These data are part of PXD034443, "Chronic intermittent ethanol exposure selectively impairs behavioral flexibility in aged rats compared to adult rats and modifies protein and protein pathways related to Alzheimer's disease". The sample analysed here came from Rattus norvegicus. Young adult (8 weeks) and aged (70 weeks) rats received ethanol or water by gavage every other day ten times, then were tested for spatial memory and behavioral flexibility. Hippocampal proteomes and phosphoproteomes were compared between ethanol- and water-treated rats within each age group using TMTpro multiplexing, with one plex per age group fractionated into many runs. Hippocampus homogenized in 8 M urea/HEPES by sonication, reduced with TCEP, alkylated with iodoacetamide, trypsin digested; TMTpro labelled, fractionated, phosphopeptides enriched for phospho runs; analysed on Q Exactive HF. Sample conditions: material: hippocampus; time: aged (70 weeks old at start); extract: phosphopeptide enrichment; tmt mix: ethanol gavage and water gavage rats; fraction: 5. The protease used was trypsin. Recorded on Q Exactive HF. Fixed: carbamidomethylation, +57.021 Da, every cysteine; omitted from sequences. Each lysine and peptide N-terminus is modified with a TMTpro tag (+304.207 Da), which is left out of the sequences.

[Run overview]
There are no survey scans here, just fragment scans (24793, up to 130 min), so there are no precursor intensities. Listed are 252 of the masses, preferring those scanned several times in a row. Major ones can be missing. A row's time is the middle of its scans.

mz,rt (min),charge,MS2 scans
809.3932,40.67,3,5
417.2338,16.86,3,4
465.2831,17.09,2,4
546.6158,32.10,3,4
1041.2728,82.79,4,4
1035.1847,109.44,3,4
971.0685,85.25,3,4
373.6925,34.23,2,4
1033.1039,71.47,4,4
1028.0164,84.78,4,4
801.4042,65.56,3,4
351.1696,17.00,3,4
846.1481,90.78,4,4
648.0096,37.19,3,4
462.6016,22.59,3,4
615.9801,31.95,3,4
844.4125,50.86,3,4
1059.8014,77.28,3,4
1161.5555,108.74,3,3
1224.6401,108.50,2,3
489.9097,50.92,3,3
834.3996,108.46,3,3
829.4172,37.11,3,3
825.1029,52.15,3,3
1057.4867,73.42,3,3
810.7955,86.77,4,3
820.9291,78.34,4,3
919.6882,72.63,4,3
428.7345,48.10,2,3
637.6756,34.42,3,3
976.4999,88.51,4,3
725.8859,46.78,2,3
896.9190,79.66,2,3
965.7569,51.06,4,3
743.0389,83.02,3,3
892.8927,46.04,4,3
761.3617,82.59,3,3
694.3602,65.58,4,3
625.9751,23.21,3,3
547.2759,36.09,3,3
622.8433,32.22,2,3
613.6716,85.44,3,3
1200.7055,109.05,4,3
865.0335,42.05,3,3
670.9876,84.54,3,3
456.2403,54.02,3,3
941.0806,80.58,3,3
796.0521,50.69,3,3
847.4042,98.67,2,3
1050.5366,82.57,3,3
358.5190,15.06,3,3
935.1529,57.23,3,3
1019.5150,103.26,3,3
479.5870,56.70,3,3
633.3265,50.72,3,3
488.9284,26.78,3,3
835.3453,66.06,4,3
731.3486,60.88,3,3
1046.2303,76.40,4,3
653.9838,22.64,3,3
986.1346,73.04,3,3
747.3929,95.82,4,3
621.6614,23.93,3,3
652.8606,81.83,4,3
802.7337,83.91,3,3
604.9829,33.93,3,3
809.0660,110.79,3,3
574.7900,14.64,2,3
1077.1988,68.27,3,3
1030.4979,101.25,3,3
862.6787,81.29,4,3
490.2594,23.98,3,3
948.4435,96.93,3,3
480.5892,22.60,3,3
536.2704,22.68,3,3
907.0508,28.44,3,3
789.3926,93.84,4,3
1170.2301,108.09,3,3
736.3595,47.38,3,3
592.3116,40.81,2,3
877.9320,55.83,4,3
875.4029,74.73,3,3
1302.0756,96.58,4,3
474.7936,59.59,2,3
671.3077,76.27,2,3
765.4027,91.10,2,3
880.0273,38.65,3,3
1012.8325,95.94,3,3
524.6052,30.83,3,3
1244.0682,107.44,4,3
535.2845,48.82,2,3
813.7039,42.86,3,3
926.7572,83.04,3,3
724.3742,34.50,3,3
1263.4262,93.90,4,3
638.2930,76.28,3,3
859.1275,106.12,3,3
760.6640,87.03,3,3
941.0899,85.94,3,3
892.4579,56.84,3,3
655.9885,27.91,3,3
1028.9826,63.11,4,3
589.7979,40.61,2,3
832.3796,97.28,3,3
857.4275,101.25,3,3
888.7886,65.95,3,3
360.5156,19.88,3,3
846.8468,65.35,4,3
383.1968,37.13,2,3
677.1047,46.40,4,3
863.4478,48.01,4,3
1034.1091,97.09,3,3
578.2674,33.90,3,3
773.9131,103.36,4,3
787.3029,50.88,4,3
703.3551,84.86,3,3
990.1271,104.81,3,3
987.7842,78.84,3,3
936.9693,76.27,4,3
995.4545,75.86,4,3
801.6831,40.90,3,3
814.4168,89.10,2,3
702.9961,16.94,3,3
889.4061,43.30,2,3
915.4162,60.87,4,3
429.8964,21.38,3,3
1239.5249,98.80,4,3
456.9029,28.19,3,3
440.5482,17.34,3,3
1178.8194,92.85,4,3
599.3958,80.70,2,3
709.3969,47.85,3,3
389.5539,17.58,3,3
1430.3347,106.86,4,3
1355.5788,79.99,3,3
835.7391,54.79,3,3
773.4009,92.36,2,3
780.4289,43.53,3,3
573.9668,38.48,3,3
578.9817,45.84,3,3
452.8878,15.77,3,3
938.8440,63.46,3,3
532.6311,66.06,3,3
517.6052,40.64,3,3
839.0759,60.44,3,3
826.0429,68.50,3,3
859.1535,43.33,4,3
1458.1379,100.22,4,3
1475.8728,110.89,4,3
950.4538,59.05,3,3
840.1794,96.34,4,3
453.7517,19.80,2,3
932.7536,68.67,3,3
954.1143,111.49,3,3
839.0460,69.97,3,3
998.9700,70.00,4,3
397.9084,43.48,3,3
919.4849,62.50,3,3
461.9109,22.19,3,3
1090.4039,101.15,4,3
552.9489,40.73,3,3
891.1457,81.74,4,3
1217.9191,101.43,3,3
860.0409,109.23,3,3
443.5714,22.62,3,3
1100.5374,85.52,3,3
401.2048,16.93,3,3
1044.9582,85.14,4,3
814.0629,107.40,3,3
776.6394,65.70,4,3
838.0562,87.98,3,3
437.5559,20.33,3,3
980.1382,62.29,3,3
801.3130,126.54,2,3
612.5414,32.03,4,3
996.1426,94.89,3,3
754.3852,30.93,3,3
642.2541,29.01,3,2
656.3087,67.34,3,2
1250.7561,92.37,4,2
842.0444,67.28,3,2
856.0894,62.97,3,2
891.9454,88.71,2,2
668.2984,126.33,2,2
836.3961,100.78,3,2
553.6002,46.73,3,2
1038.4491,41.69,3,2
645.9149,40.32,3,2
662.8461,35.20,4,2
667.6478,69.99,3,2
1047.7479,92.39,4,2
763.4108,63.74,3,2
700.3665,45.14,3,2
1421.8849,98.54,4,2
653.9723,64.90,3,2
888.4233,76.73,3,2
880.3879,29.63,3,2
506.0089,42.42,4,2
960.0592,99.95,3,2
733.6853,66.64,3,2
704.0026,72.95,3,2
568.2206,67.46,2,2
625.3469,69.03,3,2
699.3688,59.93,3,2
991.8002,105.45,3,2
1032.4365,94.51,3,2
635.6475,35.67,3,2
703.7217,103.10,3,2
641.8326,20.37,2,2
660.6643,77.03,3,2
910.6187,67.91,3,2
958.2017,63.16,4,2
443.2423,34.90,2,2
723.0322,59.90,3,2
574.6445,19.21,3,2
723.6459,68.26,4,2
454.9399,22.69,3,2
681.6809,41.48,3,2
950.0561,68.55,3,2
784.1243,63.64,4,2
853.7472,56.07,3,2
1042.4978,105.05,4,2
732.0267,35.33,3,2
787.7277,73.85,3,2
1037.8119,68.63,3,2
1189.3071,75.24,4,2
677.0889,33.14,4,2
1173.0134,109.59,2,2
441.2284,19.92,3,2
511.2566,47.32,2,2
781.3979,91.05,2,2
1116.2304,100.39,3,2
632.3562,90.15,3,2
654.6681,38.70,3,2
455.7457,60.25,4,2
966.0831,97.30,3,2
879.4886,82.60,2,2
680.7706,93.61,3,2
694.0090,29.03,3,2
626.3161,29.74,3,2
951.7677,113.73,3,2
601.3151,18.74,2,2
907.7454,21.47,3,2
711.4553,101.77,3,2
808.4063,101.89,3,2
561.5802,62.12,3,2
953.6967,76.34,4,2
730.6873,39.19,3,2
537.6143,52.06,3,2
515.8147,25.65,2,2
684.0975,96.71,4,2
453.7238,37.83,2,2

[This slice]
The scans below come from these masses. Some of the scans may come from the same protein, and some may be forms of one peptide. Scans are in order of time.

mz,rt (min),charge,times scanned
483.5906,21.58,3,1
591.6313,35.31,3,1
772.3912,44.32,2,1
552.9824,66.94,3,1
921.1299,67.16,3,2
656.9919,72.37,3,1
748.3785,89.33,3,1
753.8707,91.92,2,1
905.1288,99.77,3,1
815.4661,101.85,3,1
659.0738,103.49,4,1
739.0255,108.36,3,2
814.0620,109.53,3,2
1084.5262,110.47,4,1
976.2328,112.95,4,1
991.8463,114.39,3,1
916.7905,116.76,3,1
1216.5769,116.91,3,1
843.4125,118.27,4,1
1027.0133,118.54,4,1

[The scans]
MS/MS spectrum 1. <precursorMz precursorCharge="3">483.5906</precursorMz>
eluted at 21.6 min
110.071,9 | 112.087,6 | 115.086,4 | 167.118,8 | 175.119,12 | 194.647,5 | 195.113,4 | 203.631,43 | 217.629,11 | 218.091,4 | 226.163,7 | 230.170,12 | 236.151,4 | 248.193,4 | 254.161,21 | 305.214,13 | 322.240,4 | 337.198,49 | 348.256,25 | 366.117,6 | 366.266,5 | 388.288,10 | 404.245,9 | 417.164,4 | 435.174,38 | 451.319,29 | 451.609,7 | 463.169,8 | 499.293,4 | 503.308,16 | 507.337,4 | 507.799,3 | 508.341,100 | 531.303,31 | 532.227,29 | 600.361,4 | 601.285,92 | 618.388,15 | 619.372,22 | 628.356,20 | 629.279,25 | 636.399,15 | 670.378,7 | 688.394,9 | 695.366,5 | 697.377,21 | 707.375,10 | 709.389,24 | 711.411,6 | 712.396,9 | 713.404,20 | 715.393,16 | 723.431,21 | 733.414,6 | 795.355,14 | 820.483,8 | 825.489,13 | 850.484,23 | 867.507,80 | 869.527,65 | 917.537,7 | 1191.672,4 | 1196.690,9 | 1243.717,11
Identified fragments: no assignments
Potential peptides: none found

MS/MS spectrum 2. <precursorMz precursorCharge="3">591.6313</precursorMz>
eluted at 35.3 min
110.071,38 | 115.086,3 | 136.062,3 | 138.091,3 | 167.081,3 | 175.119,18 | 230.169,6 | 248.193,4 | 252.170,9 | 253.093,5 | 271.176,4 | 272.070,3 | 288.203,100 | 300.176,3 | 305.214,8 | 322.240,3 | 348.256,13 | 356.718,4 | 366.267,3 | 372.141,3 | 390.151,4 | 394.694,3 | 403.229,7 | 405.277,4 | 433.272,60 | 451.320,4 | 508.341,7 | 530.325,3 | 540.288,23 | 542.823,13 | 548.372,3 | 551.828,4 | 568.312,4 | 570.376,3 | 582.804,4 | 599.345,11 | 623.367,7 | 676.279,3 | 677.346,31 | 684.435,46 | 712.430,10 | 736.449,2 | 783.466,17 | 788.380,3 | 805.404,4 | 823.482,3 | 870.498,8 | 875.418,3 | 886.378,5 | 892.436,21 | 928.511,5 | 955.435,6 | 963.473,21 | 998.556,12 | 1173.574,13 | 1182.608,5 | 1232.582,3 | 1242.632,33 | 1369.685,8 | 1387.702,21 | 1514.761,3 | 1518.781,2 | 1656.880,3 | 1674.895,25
Identified fragments: Imm-H = 110.071, y1 = 175.119, HD internal = 253.093, y2-17 = 271.176, y2 = 288.203, cleaved tag = 305.214, HHD internal = 390.151, y6-17^2 = 394.694, y3 = 403.229, a1 = 405.277, b1 = 433.272, b2 = 530.325, y4 = 540.288, b8-98^2 = 568.312, b3-98 = 599.345, y5 = 677.346, b4-98 = 712.430, b5-98 = 783.466, y6-17 = 788.380, y6 = 805.404, b6-98 = 870.498, y7-17 = 875.418, y7 = 892.436, y8 = 963.473, b7-98 = 998.556, y11-98 = 1242.632, b10-98 = 1387.702
Potential peptides:
* QPS(+79.97)IASQHHDIR 99%
From: Calcium-transporting ATPase (Atp2b1, A6IG74)

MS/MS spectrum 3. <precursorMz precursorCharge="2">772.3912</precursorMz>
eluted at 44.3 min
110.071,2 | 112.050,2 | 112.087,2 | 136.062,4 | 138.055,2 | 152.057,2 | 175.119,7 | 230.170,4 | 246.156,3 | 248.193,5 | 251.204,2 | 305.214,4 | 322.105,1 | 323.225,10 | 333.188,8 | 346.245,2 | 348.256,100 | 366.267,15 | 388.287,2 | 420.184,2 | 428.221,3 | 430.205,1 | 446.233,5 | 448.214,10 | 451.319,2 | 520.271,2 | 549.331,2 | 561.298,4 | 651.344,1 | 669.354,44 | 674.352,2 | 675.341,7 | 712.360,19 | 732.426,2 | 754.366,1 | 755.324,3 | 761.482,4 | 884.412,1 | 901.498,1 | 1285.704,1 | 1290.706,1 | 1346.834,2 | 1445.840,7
Identified fragments: no assignments
Potential peptides: no confident match

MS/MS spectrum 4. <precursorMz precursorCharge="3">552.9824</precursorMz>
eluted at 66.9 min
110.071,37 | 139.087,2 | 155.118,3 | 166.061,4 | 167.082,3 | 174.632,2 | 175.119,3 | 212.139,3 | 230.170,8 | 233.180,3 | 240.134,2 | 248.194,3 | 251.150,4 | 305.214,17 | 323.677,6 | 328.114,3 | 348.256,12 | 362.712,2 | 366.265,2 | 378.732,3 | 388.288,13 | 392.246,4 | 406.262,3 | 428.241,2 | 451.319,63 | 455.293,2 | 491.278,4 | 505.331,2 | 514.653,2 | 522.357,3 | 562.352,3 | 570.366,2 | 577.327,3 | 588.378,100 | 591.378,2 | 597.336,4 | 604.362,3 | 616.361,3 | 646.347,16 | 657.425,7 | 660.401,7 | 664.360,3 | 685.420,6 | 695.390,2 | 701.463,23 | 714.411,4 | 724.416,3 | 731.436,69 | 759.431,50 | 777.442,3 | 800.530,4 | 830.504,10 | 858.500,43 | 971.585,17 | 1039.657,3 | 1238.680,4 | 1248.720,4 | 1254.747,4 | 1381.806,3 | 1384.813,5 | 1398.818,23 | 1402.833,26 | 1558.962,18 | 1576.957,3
Identified fragments: Imm-H = 110.071, LH internal = 251.150, cleaved tag = 305.214, b1 = 392.246, y1 = 451.319, y2-18 = 570.366, b3 = 577.327, y2 = 588.378, b4-98 = 646.347, y3 = 701.463, b5-98 = 759.431, y4 = 800.530, b6-98 = 858.500, b7-98 = 971.585, y7-98 = 1039.657
Potential peptides:
* SQGS(+79.97)LVLHK 99%
From: Ras-related protein Ral-B (Ralb, P36860)

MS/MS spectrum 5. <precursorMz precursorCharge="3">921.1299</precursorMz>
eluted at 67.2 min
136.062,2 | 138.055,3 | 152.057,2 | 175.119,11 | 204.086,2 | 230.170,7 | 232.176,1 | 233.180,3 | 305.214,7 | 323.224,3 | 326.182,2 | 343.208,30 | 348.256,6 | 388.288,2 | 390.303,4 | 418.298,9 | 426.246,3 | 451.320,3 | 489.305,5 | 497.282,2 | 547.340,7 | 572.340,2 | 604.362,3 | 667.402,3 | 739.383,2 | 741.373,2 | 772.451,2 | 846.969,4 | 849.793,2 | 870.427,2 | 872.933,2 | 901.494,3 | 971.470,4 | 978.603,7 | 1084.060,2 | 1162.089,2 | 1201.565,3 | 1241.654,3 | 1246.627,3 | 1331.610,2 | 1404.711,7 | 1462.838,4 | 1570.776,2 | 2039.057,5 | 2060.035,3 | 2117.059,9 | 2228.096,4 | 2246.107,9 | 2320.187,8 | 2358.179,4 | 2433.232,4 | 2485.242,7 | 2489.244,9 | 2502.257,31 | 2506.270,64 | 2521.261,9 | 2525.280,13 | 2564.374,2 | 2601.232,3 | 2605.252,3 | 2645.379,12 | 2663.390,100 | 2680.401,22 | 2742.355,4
Identified fragments: y1 = 175.119, cleaved tag = 305.214, y3-17 = 326.182, y3 = 343.208, a1 = 390.303, b1 = 418.298, y4-98 = 426.246, y5-98 = 497.282, b2 = 547.340, b3 = 604.362, b7^2 = 667.402, y7-98 = 739.383, b5 = 772.451, b10^2 = 846.969, y8-98 = 870.427, b6 = 901.494, y9-98 = 971.470, b14^2 = 1084.060, y11-98 = 1201.565, b8 = 1462.838, b13 = 2039.057, y16-98 = 2060.035, y17-98 = 2117.059, y18-98 = 2246.107
Potential peptides:
* IEGPAEKETETMNQAT(+79.97)PAR 99%
From: Calcium dependent secretion activator 2 (Cadps2, A0A8I6GDI0)

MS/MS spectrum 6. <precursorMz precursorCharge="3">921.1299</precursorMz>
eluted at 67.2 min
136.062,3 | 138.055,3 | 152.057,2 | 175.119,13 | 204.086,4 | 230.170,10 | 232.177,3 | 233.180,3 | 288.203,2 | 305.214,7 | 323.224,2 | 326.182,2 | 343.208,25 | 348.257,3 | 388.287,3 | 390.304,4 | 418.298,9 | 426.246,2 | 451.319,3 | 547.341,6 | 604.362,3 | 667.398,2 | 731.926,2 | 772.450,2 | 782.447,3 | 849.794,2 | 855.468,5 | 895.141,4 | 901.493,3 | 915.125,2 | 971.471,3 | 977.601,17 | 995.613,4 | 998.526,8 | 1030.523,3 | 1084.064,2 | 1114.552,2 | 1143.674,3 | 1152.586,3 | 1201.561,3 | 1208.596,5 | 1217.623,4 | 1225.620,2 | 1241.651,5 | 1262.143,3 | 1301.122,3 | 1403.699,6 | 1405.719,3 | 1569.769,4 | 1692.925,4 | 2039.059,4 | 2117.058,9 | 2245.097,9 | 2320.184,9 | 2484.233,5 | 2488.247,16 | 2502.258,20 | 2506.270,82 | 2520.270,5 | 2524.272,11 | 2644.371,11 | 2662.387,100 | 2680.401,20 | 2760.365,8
Same precursor as scan 5 and at about the same time. Recurring here: scan 5's b3, b5, b6, b7^2, b13, b14^2, y1 and y3.
Identified fragments: y1 = 175.119, cleaved tag = 305.214, y3-17 = 326.182, y3 = 343.208, a1 = 390.304, b1 = 418.298, y4-98 = 426.246, b2 = 547.341, b3 = 604.362, b7^2 = 667.398, b8^2 = 731.926, b5 = 772.450, b9^2 = 782.447, b6 = 901.493, p-18^3 = 915.125, y9-98 = 971.471, y16-98^2 = 1030.523, b14^2 = 1084.064, y11-98 = 1201.561, b10 = 1692.925, b13 = 2039.059, y17-98 = 2117.058
Potential peptides:
* IEGPAEKETETMNQAT(+79.97)PAR 99%
From: Calcium dependent secretion activator 2 (Cadps2, A0A8I6GDI0)

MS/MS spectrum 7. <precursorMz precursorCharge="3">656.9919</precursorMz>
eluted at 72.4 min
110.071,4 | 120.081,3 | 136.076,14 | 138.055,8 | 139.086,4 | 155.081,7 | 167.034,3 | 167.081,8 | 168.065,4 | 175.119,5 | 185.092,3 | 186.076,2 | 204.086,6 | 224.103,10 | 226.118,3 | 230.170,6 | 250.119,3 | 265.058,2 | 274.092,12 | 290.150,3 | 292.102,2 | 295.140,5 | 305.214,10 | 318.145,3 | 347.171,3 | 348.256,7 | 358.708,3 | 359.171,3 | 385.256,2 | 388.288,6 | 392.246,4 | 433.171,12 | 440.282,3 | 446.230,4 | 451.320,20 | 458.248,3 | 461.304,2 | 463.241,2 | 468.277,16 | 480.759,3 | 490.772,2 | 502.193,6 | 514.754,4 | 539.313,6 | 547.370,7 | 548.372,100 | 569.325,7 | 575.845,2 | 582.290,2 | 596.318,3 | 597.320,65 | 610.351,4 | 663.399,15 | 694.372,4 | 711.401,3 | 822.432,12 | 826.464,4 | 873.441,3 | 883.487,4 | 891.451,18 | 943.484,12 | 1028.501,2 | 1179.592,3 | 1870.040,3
Identified fragments: Imm-Y = 136.076, PG internal = 155.081, PQ internal = 226.118, S(+79.97)P internal = 265.058, cleaved tag = 305.214, PGY internal = 318.145, PGYD internal = 433.171, a1 = 440.282, y1 = 451.320, b1 = 468.277, y6^2 = 490.772, y2 = 548.372, a2 = 569.325, b2 = 597.320, y3 = 663.399, b3 = 694.372, b4 = 822.432, y4 = 826.464, y5 = 883.487, b5-98 = 891.451
Potential peptides:
* YEPQS(+79.97)PGYDPK 99%
From: Zinc finger protein 768 (Zfp768, D3ZGK0)

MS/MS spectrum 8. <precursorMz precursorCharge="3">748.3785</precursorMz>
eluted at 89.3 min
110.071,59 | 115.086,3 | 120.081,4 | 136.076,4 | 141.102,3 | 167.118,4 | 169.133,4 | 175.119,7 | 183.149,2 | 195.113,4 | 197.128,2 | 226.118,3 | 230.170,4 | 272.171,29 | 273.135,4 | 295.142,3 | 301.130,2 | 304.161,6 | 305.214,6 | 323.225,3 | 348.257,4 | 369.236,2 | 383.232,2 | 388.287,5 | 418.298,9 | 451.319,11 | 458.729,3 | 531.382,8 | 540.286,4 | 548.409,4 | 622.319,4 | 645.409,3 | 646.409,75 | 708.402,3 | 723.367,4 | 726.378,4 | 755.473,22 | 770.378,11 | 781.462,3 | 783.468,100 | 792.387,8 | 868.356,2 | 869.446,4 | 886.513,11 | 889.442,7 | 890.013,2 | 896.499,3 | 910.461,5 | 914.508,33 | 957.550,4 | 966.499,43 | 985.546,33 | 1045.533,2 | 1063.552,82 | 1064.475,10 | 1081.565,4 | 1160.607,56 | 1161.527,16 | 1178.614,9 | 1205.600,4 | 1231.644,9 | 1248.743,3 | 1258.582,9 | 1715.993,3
Identified fragments: Imm-H = 110.071, PP-28 internal = 167.118, PV-28 internal = 169.133, y1 = 175.119, PP internal = 195.113, PV internal = 197.128, y2 = 272.171, cleaved tag = 305.214, b4-18^2 = 383.232, b1 = 418.298, b2 = 531.382, y5-98 = 540.286, b3 = 646.409, a4 = 755.473, y7-98 = 770.378, b4 = 783.468, y7 = 868.356, y8-98 = 869.446, a5 = 886.513, b5-18 = 896.499, b5 = 914.508, a6 = 957.550, y9-98 = 966.499, b6 = 985.546, y10-98 = 1063.552, y9 = 1064.475, y11-98 = 1160.607, y10 = 1161.527, y12-98 = 1231.644, y11 = 1258.582
Potential peptides:
* LLDHMAPPPVTEQAS(+79.97)PR 98%
From: Sprouty RTK signaling antagonist 4 (Spry4, D3ZJA3)

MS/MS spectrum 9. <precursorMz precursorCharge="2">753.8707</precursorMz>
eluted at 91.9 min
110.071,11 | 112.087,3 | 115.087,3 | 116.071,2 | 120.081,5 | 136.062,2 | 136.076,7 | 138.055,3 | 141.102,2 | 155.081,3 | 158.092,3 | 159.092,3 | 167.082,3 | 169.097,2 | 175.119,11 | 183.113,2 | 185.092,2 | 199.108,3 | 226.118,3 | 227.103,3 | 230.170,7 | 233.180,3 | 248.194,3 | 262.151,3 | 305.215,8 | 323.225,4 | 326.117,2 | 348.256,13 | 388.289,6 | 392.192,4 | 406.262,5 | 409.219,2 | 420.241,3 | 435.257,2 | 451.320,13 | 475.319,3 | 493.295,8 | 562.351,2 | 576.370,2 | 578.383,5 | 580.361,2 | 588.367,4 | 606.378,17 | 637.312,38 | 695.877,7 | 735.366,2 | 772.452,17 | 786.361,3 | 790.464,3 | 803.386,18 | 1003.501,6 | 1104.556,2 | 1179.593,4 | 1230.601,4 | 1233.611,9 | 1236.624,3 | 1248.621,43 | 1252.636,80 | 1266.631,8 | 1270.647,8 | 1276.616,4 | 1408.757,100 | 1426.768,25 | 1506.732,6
Identified fragments: Imm-R-17 = 112.087, Imm-F = 120.081, y1-17 = 158.092, y1 = 175.119, y2 = 262.151, cleaved tag = 305.215, y3-17 = 392.192, b1 = 406.262, y3 = 409.219, b2 = 493.295, a3 = 578.383, b3-18 = 588.367, b3 = 606.378, y5 = 637.312, b5-98 = 772.452, y7-98 = 803.386, y9-98 = 1003.501, p = 1506.732
Potential peptides:
* TSLPS(+79.97)PMFSR 99%
From: Oxysterol-binding protein-related protein 1 (Osbpl1a, Q8K4M9)

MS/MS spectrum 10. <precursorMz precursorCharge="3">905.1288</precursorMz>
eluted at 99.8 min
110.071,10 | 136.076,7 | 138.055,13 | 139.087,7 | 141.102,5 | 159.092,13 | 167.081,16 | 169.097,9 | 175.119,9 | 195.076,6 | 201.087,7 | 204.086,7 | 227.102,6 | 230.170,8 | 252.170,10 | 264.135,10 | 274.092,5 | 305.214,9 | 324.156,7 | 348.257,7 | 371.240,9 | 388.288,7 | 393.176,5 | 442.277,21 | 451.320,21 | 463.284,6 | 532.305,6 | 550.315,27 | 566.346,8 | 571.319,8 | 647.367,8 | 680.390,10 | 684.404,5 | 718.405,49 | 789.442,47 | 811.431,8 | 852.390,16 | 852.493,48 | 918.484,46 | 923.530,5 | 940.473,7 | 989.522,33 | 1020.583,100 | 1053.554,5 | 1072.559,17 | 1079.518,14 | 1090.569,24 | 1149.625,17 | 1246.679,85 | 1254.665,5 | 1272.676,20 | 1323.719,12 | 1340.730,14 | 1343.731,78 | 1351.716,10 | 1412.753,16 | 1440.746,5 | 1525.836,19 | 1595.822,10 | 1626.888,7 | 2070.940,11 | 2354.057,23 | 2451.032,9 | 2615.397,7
Identified fragments: PA-28 internal = 141.102, PA internal = 169.097, y1 = 175.119, AE internal = 201.087, PE internal = 227.102, cleaved tag = 305.214, PPE internal = 324.156, y3 = 371.240, y4 = 442.277, b2 = 463.284, b3-18 = 532.305, b3 = 550.315, y5 = 571.319, b4 = 647.367, y6 = 684.404, b5 = 718.405, b6 = 789.442, y8 = 852.493, b7 = 918.484, y9 = 923.530, b8 = 989.522, y10 = 1020.583, b9-18 = 1072.559, b9 = 1090.569, y11 = 1149.625, y12 = 1246.679, b11-98 = 1272.676, y13 = 1343.731, y14-98 = 1412.753, y15-98 = 1525.836, b14-98 = 1595.822, y16-98 = 1626.888
Potential peptides:
* GTSPAAEATIS(+79.97)PPEPAPALEAPVR 99%
From: Rab-like protein 6 (Rabl6, A6JT87)

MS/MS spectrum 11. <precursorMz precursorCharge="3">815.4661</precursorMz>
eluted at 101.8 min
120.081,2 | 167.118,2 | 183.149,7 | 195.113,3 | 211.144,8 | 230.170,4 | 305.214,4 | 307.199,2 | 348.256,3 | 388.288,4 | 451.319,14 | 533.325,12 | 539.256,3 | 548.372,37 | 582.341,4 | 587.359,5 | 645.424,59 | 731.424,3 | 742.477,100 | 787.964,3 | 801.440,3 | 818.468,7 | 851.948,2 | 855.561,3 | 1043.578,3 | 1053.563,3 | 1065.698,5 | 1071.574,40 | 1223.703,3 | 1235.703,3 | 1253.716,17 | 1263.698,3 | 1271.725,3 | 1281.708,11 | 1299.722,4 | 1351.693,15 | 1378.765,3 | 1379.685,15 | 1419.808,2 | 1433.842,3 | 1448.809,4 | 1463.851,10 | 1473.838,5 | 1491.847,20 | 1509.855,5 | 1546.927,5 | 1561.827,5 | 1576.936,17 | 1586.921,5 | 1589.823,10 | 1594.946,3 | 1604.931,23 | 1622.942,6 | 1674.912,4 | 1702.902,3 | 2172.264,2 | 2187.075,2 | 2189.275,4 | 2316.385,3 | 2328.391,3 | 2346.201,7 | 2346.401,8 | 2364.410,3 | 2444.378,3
Identified fragments: PP-28 internal = 167.118, PI-28 internal = 183.149, PP internal = 195.113, PI internal = 211.144, cleaved tag = 305.214, y1 = 451.319, b2 = 533.325, y2 = 548.372, y3 = 645.424, y4 = 742.477, b4-17 = 801.440, b4 = 818.468, y5 = 855.561, y7 = 1065.698, b7-98 = 1071.574, b9-98 = 1281.708, a9 = 1351.693, b10-98 = 1378.765, b9 = 1379.685, b11-98 = 1491.847, a11 = 1561.827, b11 = 1589.823, b12-98 = 1604.931, a12 = 1674.912, b12 = 1702.902, p = 2444.378
Potential peptides:
* LDERPSS(+79.97)PIPLLPPPK 80%
* LDERPS(+79.97)SPIPLLPPPK 15%
From: [histone H3]-lysine(4) N-methyltransferase (Setd1a, A0A0G2K6T6)

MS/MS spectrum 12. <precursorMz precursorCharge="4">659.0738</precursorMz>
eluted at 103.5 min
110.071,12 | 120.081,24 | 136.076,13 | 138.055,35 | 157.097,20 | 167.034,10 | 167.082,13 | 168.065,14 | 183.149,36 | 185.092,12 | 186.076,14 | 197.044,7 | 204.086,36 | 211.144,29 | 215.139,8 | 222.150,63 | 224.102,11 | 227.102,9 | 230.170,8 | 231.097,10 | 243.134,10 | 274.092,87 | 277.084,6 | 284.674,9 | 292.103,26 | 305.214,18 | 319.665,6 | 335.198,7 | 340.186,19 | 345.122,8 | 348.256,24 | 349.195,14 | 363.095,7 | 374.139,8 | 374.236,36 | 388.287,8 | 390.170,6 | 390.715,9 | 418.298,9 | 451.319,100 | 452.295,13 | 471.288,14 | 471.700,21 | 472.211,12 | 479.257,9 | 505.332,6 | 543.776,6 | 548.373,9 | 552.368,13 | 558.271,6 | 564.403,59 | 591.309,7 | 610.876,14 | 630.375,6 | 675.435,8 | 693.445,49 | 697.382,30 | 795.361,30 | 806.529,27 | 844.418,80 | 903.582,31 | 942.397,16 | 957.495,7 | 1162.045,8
Identified fragments: cleaved tag = 305.214, PLE internal = 340.186, CPS internal = 345.122, SDC internal = 363.095, PEM(+15.99) internal = 374.139, EM(+15.99)L internal = 390.170, y1 = 451.319, y5^2 = 452.295, b2-98 = 471.288, b1 = 472.211, y2 = 564.403, y3-18 = 675.435, y3 = 693.445, b4-98 = 697.382, b4 = 795.361, y4 = 806.529, b5-98 = 844.418, y5 = 903.582, b5 = 942.397, b6-98 = 957.495
Potential peptides:
* S(+79.97)PPEM(+15.99)LESDCPSPLELK 99%
From: Dual specificity calcium/calmodulin-dependent 3',5'-cyclic nucleotide phosphodiesterase 1B (Pde1b, Q01066)

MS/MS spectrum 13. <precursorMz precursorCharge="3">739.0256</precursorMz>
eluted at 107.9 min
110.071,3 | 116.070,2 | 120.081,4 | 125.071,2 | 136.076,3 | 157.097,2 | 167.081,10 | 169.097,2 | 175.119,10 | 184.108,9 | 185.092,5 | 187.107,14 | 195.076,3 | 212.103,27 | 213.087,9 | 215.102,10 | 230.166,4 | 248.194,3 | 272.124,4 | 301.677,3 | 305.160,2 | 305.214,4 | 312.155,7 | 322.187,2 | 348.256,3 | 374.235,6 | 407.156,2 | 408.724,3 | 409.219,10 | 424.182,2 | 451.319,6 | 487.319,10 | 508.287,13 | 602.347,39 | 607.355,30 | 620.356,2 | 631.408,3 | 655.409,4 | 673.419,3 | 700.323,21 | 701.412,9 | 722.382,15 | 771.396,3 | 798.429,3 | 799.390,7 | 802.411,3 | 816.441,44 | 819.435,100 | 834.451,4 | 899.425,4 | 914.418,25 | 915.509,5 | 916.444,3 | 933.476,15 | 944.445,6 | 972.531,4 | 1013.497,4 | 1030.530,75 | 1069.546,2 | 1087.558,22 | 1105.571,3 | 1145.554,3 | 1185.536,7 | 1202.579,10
Identified fragments: Imm-F = 120.081, VG internal = 157.097, VS-18 internal = 169.097, y1 = 175.119, PN-28 internal = 184.108, DP-28 internal = 185.092, VS internal = 187.107, PN internal = 212.103, DP internal = 213.087, DV internal = 215.102, DVG internal = 272.124, y2-17 = 305.160, cleaved tag = 305.214, PDV internal = 312.155, y2 = 322.187, y3 = 409.219, DPNP internal = 424.182, b2-98 = 487.319, y4 = 508.287, b3-98 = 602.347, y5 = 607.355, b3 = 700.323, b4-98 = 701.412, y6 = 722.382, a4 = 771.396, b4 = 799.390, y7-17 = 802.411, b5-98 = 816.441, y7 = 819.435, b5 = 914.418, b6-98 = 915.509, y8-17 = 916.444, y8 = 933.476, b7-98 = 972.531, y9 = 1030.530, b8-98 = 1087.558, y10 = 1145.554, b8 = 1185.536, y11 = 1202.579
Potential peptides:
* S(+79.97)LDVDVGDPNPDVVSFR 99%
From: Dual specificity calcium/calmodulin-dependent 3',5'-cyclic nucleotide phosphodiesterase 1B (Pde1b, Q01066)

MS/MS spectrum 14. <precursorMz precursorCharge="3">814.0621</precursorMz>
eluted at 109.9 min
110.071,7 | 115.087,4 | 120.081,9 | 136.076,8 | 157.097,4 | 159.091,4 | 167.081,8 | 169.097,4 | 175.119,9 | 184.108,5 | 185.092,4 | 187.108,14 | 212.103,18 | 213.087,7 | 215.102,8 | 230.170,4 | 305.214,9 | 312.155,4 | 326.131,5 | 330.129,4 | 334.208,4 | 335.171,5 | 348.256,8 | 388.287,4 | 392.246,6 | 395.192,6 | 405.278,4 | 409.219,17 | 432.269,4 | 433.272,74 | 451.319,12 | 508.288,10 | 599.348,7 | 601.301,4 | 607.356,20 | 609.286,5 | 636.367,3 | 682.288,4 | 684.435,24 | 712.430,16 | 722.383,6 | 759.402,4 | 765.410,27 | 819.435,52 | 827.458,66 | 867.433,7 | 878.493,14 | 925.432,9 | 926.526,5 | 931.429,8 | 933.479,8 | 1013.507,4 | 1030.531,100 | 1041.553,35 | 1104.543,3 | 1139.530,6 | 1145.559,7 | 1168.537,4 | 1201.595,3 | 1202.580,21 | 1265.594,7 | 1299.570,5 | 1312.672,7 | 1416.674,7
Relative to scan 13, the neutral mass is about 225.11 Da heavier. Shared peaks include scan 13's y4, y5, y6, y7, y8, y9, y10 and y11. Shifted by that mass: that scan's b3 to 925.432 (b5 here), b5 to 1139.530 (b7 here).
Identified fragments: Imm-F = 120.081, VG internal = 157.097, VS-18 internal = 169.097, y1 = 175.119, PN-28 internal = 184.108, DP-28 internal = 185.092, VS internal = 187.108, PN internal = 212.103, DP internal = 213.087, DV internal = 215.102, cleaved tag = 305.214, PDV internal = 312.155, DVD internal = 330.129, a1 = 405.278, y3 = 409.219, b1 = 433.272, y4 = 508.288, b3-98 = 599.348, y5 = 607.356, b4-98 = 712.430, y6 = 722.383, y7 = 819.435, b5-98 = 827.458, b5 = 925.432, b6-98 = 926.526, y8 = 933.479, y9-17 = 1013.507, y9 = 1030.531, b7-98 = 1041.553, b7 = 1139.530, y10 = 1145.559, y11 = 1202.580, b10-98 = 1312.672, y13 = 1416.674
Potential peptides:
* QPS(+79.97)LDVDVGDPNPDVVSFR 99%
From: Dual specificity calcium/calmodulin-dependent 3',5'-cyclic nucleotide phosphodiesterase 1B (Pde1b, Q01066)

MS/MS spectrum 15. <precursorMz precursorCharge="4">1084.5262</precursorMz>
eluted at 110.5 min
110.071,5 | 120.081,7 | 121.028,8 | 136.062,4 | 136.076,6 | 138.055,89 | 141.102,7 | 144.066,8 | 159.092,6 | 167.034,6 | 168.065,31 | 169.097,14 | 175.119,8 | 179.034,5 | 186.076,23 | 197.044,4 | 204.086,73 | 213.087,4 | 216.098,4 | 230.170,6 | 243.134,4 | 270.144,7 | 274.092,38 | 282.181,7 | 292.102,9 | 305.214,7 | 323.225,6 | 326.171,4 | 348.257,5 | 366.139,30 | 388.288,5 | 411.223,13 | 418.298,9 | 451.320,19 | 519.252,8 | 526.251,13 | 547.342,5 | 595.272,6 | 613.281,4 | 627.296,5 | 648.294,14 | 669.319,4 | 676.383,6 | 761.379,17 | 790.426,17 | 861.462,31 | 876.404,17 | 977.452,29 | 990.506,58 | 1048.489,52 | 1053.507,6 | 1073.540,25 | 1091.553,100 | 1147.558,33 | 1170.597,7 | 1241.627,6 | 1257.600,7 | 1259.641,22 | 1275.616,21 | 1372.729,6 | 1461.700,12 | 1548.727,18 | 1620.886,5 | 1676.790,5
Identified fragments: PA-28 internal = 141.102, Imm-W = 159.092, PA internal = 169.097, y1 = 175.119, SQ internal = 216.098, LE internal = 243.134, TPA internal = 270.144, PAL internal = 282.181, cleaved tag = 305.214, PLD internal = 326.171, PALE internal = 411.223, b1 = 418.298, y4 = 519.252, PALED internal = 526.251, b2 = 547.342, PALEDS internal = 613.281, y5 = 648.294, PLDSQQ internal = 669.319, b3 = 676.383, y6 = 761.379, b4 = 790.426, b5 = 861.462, y7 = 876.404, y8 = 977.452, b6 = 990.506, y9 = 1048.489, b7-18 = 1073.540, b7 = 1091.553, y10 = 1147.558, b8-18 = 1170.597, b9-18 = 1241.627, y11-18 = 1257.600, b9 = 1259.641, y11 = 1275.616, b10 = 1372.729, y12 = 1461.700, y13 = 1548.727, y14 = 1676.790
Potential peptides:
* IEENAETPALEDSLSSPLDSQQQSWQVATDIENTER 99%
From: Regulator of G-protein signaling 7-binding protein (Rgs7bp, Q5FVH8)

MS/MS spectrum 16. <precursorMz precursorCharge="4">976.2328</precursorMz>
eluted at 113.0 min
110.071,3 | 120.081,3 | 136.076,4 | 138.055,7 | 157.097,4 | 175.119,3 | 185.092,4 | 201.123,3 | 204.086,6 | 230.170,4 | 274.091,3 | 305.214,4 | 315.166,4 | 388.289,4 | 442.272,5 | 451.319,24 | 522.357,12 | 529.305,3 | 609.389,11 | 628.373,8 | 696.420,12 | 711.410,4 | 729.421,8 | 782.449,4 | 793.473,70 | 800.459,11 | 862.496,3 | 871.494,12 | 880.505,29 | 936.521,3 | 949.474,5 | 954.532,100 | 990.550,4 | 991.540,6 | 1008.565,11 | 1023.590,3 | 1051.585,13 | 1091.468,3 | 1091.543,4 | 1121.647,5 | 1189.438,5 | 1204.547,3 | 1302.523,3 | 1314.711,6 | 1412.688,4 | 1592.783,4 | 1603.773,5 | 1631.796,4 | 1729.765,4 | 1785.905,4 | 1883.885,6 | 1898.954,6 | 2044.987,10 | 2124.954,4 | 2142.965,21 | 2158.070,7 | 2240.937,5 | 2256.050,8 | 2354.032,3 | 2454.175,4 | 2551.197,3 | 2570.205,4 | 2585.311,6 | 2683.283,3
Identified fragments: Imm-H = 110.071, SP-28 internal = 157.097, SP internal = 185.092, VT internal = 201.123, cleaved tag = 305.214, LSN internal = 315.166, b1 = 442.272, y1 = 451.319, y2 = 522.357, b2 = 529.305, y3 = 609.389, b3 = 628.373, y4 = 696.420, b4-18 = 711.410, b4 = 729.421, b5-18 = 782.449, y5 = 793.473, b5 = 800.459, y6-18 = 862.496, b6 = 871.494, y6 = 880.505, b7-98 = 954.532, y7-18 = 990.550, y7-17 = 991.540, y7 = 1008.565, b8-98 = 1051.585, y8 = 1121.647, b11-98 = 1412.688, b16-98 = 1883.885, b19-98 = 2142.965, b19 = 2240.937, b20-98 = 2256.050, b20 = 2354.032, b23-98 = 2570.205, b24-98 = 2683.283
Potential peptides:
* HSVTAAT(+79.97)PPPS(+79.97)PTSGESGDLLSNLLQSPSSAK 80%
* HSVTAAT(+79.97)PPPSPTS(+79.97)GESGDLLSNLLQSPSSAK 5%
From: Exportin-6 (Xpo6, A6I931)

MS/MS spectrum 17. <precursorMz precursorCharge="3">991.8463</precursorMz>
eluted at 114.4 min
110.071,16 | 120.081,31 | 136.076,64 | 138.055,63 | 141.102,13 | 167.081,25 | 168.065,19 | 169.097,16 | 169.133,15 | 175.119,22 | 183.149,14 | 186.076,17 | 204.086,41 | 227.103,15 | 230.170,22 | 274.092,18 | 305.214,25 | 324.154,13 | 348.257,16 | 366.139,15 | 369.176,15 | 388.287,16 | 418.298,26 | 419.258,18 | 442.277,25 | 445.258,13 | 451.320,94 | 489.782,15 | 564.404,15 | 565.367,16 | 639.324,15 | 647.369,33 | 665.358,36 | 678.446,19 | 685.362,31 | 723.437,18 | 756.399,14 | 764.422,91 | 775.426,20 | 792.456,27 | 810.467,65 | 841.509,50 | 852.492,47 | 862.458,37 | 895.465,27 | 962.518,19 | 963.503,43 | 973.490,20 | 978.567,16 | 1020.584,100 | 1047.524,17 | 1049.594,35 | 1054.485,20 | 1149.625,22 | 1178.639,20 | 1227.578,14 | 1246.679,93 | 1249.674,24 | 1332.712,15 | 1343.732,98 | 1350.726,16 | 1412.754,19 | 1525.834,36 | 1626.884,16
Relative to scan 10, the neutral mass is about 260.15 Da heavier. Shared peaks include scan 10's y1, y4, y8, y10, y11, y12 and y13. Shifted by that mass: that scan's b2 to 723.437 (b4 here), b3 to 810.467 (b5 here), b5 to 978.567 (b7 here), b6 to 1049.594 (b8 here), b7 to 1178.639 (b9 here).
Identified fragments: Imm-F = 120.081, PA-28 internal = 141.102, PA internal = 169.097, y1 = 175.119, PE internal = 227.103, cleaved tag = 305.214, PPE internal = 324.154, PAAE internal = 369.176, b1 = 418.298, y4 = 442.277, b2 = 565.367, b4 = 723.437, b5-18 = 792.456, b5 = 810.467, y8 = 852.492, b7 = 978.567, y10 = 1020.584, b8 = 1049.594, y11 = 1149.625, b9 = 1178.639, y12 = 1246.679, b10 = 1249.674, b11-18 = 1332.712, y13 = 1343.732, b11 = 1350.726, y14-98 = 1412.754, y15-98 = 1525.834, y16-98 = 1626.884
Potential peptides:
* LFGTSPAAEATIS(+79.97)PPEPAPALEAPVR 99%
From: Rab-like protein 6 (Rabl6, A6JT87)

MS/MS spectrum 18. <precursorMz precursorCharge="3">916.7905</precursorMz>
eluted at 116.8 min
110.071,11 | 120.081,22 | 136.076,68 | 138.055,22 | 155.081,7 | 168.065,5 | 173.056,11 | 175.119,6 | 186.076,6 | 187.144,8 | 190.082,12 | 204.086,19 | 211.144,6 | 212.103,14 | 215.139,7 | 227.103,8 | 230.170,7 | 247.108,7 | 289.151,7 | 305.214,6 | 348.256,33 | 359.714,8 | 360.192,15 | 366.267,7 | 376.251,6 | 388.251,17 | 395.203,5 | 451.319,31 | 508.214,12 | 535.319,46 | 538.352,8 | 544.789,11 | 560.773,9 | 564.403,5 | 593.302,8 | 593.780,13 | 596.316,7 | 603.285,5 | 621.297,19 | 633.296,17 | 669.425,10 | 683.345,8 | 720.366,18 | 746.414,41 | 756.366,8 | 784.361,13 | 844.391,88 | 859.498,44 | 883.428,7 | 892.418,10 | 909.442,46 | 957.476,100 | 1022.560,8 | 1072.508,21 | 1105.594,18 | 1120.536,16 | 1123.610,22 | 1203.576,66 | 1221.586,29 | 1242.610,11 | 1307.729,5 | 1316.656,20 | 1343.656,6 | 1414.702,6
Identified fragments: Imm-H = 110.071, Imm-F = 120.081, Imm-Y = 136.076, y2-17 = 173.056, TL-28 internal = 187.144, y2 = 190.082, PN internal = 212.103, TL internal = 215.139, PE internal = 227.103, y3 = 289.151, cleaved tag = 305.214, SHGI internal = 395.203, PESHG internal = 508.214, b2-98 = 535.319, y11^2 = 593.302, y6 = 596.316, PESHGI internal = 621.297, b2 = 633.296, y7 = 683.345, b4-98 = 746.414, b4 = 844.391, b5-98 = 859.498, y9-17 = 892.418, y9 = 909.442, b5 = 957.476, b6-98 = 1022.560, y10 = 1072.508, b6 = 1120.536, b7-98 = 1123.610, b7-18 = 1203.576, b7 = 1221.586, y12 = 1242.610, b9-98 = 1307.729, b8-18 = 1316.656, y13 = 1343.656, y14 = 1414.702
Potential peptides:
* T(+79.97)FPNLYTLATGLYPESHGIVGN 99%
From: Autotaxin (Enpp2, Q64610)

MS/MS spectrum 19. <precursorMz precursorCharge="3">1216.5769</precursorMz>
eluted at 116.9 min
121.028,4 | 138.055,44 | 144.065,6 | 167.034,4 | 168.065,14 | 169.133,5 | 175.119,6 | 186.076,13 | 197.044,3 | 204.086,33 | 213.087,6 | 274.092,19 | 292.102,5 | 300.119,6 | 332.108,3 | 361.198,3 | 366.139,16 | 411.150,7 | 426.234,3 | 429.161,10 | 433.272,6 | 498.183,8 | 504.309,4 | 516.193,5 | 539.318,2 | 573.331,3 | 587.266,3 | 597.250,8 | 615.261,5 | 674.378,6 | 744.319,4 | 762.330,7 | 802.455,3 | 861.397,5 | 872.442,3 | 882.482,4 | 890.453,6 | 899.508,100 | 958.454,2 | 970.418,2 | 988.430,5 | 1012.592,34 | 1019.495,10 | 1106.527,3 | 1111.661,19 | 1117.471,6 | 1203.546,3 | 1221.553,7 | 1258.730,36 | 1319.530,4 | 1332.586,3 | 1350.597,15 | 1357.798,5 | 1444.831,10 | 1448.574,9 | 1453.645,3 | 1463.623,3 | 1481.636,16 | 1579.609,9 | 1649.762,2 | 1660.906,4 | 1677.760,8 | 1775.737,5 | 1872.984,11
Identified fragments: y1 = 175.119, PD internal = 213.087, PDS internal = 300.119, ESD internal = 332.108, y2 = 361.198, PGSAL internal = 426.234, PDSE internal = 429.161, b1 = 433.272, b2 = 504.309, PDSES internal = 516.193, PGSALL internal = 539.318, b3-98 = 573.331, PDSESV internal = 615.261, b4-98 = 674.378, y7 = 802.455, y8-17 = 882.482, b6-98 = 890.453, y8 = 899.508, b6-18 = 970.418, b6 = 988.430, y9 = 1012.592, b7-98 = 1019.495, b8-98 = 1106.527, y10 = 1111.661, b7 = 1117.471, b9-98 = 1221.553, y11 = 1258.730, b9 = 1319.530, b10-98 = 1350.597, y12 = 1357.798, y13 = 1444.831, b10 = 1448.574, b11-98 = 1481.636, b11 = 1579.609, y15 = 1660.906, b13-98 = 1677.760, b13 = 1775.737, y17 = 1872.984
Potential peptides:
* QAS(+79.97)TSEESDEMPVPDSESVFVIPGSALLWR 70%
* QAST(+79.97)SEESDEMPVPDSESVFVIPGSALLWR 20%
* QASTS(+79.97)EESDEMPVPDSESVFVIPGSALLWR 5%
From: Oxysterol-binding protein-related protein 1 (Osbpl1a, Q8K4M9)

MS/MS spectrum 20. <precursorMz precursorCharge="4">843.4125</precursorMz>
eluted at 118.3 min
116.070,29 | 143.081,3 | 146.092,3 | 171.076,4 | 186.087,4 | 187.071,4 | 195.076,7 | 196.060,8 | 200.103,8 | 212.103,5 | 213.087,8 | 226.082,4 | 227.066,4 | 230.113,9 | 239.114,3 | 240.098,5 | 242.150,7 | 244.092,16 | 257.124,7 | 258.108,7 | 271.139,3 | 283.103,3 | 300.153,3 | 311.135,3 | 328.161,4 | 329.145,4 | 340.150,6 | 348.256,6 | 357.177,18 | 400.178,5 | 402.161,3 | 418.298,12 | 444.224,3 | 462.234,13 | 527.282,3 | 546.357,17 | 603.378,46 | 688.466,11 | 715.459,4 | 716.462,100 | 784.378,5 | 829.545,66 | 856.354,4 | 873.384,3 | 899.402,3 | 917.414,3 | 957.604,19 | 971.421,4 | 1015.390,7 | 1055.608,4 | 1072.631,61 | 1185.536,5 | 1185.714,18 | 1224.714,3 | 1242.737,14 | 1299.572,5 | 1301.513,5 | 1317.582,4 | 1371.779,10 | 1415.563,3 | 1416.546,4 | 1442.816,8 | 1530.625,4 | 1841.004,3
Identified fragments: y1 = 116.070, AA internal = 143.081, QG internal = 186.087, GE internal = 187.071, AQ internal = 200.103, y2-18 = 212.103, y2-17 = 213.087, y2 = 230.113, GEA-18 internal = 240.098, LQ internal = 242.150, QD internal = 244.092, QQ internal = 257.124, GEA internal = 258.108, AAQ internal = 271.139, LGE internal = 300.153, AQQ internal = 328.161, GEAA internal = 329.145, LQD internal = 357.177, DTGQ internal = 402.161, b1 = 418.298, b2 = 546.357, b3 = 603.378, a4 = 688.466, b4 = 716.462, b5 = 829.545, y8-18 = 856.354, b6 = 957.604, y9 = 971.421, b7-17 = 1055.608, b7 = 1072.631, b8 = 1185.714, b9 = 1242.737, b10 = 1371.779, y13-18 = 1415.563, y13-17 = 1416.546, b11 = 1442.816, y14 = 1530.625, b15 = 1841.004
Potential peptides:
* LQGLLQDLGEAAAQQPPPTS(+79.97)PGWDTGQNP 90%
* LQGLLQDLGEAAAQQPPPT(+79.97)SPGWDTGQNP 10%
From: Hexosaminidase D (Hexd, F1LR76)

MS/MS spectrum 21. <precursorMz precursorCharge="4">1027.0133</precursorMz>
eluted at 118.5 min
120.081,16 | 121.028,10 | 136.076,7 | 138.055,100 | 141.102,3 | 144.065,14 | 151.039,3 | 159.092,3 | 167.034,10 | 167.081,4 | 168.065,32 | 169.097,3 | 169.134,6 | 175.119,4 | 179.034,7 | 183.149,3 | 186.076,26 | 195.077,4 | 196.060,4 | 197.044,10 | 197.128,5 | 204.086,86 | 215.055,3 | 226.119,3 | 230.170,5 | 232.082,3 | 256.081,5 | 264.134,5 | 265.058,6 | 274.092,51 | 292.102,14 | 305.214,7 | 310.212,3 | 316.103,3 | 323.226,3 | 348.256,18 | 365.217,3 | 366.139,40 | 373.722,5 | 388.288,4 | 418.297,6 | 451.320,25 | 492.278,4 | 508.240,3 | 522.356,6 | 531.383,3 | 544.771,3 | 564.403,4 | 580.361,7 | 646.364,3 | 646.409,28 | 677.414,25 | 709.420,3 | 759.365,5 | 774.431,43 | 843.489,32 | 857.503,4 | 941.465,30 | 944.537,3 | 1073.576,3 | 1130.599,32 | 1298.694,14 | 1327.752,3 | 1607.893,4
Identified fragments: Imm-F = 120.081, cleaved tag = 305.214, PVL internal = 310.212, PAPV internal = 365.217, y4-98^2 = 373.722, b1 = 418.297, y1 = 451.320, PPPTD internal = 508.240, b2 = 531.383, y6^2 = 544.771, y2 = 580.361, b3 = 646.409, y3 = 677.414, y5-98 = 843.489, b5 = 857.503, y5 = 941.465, b6 = 944.537, y17-98^2 = 1073.576, b8 = 1130.599, b10 = 1298.694, b13 = 1607.893
Potential peptides:
* ILDPNSGEPAPVLSS(+79.97)PPPTDLSTFLSFPS(+79.97)PEK 55%
* ILDPNSGEPAPVLS(+79.97)SPPPTDLSTFLSFPS(+79.97)PEK 10%
* ILDPNSGEPAPVLSSPPPTDLSTFLS(+79.97)FPS(+79.97)PEK 10%
* ILDPNSGEPAPVLSSPPPTDLS(+79.97)TFLSFPS(+79.97)PEK 5%
From: Ran GTPase-activating protein 1 (Rangap1, A0A0G2K5R3)

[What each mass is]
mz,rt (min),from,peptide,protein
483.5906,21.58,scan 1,no label,-
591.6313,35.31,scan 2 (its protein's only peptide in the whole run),QPS(+79.97)IASQHHDIR,Atp2b1 (rests on one peptide)
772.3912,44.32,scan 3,no label,-
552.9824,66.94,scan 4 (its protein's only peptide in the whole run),SQGS(+79.97)LVLHK,Ralb (rests on one peptide)
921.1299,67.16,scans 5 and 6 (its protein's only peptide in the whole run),IEGPAEKETETMNQAT(+79.97)PAR,Cadps2 (rests on one peptide)
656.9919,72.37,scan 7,YEPQS(+79.97)PGYDPK,Zfp768
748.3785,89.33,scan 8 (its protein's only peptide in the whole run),LLDHMAPPPVTEQAS(+79.97)PR,Spry4 (rests on one peptide)
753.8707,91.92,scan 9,TSLPS(+79.97)PMFSR,Osbpl1a
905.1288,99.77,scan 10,GTSPAAEATIS(+79.97)PPEPAPALEAPVR,Rabl6
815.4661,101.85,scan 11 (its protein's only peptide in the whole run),LDERPSS(+79.97)PIPLLPPPK (site uncertain),Setd1a (rests on one peptide)
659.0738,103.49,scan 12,S(+79.97)PPEM(+15.99)LESDCPSPLELK,Pde1b
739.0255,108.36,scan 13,S(+79.97)LDVDVGDPNPDVVSFR,Pde1b
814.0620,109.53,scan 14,QPS(+79.97)LDVDVGDPNPDVVSFR,Pde1b
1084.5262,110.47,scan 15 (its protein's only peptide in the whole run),IEENAETPALEDSLSSPLDSQQQSWQVATDIENTER,Rgs7bp (rests on one peptide)
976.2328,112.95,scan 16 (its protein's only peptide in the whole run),HSVTAAT(+79.97)PPPS(+79.97)PTSGESGDLLSNLLQSPSSAK (site uncertain),Xpo6 (rests on one peptide)
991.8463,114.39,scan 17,LFGTSPAAEATIS(+79.97)PPEPAPALEAPVR,Rabl6
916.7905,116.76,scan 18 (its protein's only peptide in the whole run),T(+79.97)FPNLYTLATGLYPESHGIVGN,Enpp2 (rests on one peptide)
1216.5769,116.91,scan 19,QAS(+79.97)TSEESDEMPVPDSESVFVIPGSALLWR (site uncertain),Osbpl1a
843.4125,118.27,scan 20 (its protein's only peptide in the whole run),LQGLLQDLGEAAAQQPPPTS(+79.97)PGWDTGQNP (site uncertain),Hexd (rests on one peptide)
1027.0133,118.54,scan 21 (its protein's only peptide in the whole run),ILDPNSGEPAPVLSS(+79.97)PPPTDLSTFLSFPS(+79.97)PEK (site uncertain),Rangap1 (rests on one peptide)

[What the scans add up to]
- Scans 9 and 19: 2 peptides of Oxysterol-binding protein-related protein 1 (Osbpl1a, Q8K4M9). These scans cover residues 535-544 and 806-835 of its 950 residues.
- Scans 10 and 17: 2 peptides of Rab-like protein 6 (Rabl6, A6JT87). These scans cover residues 365-390 of its 731 residues.
- Scans 12, 13 and 14: 3 peptides of Dual specificity calcium/calmodulin-dependent 3',5'-cyclic nucleotide phosphodiesterase 1B (Pde1b, Q01066). These scans cover residues 7-23 and 463-481 of its 535 residues.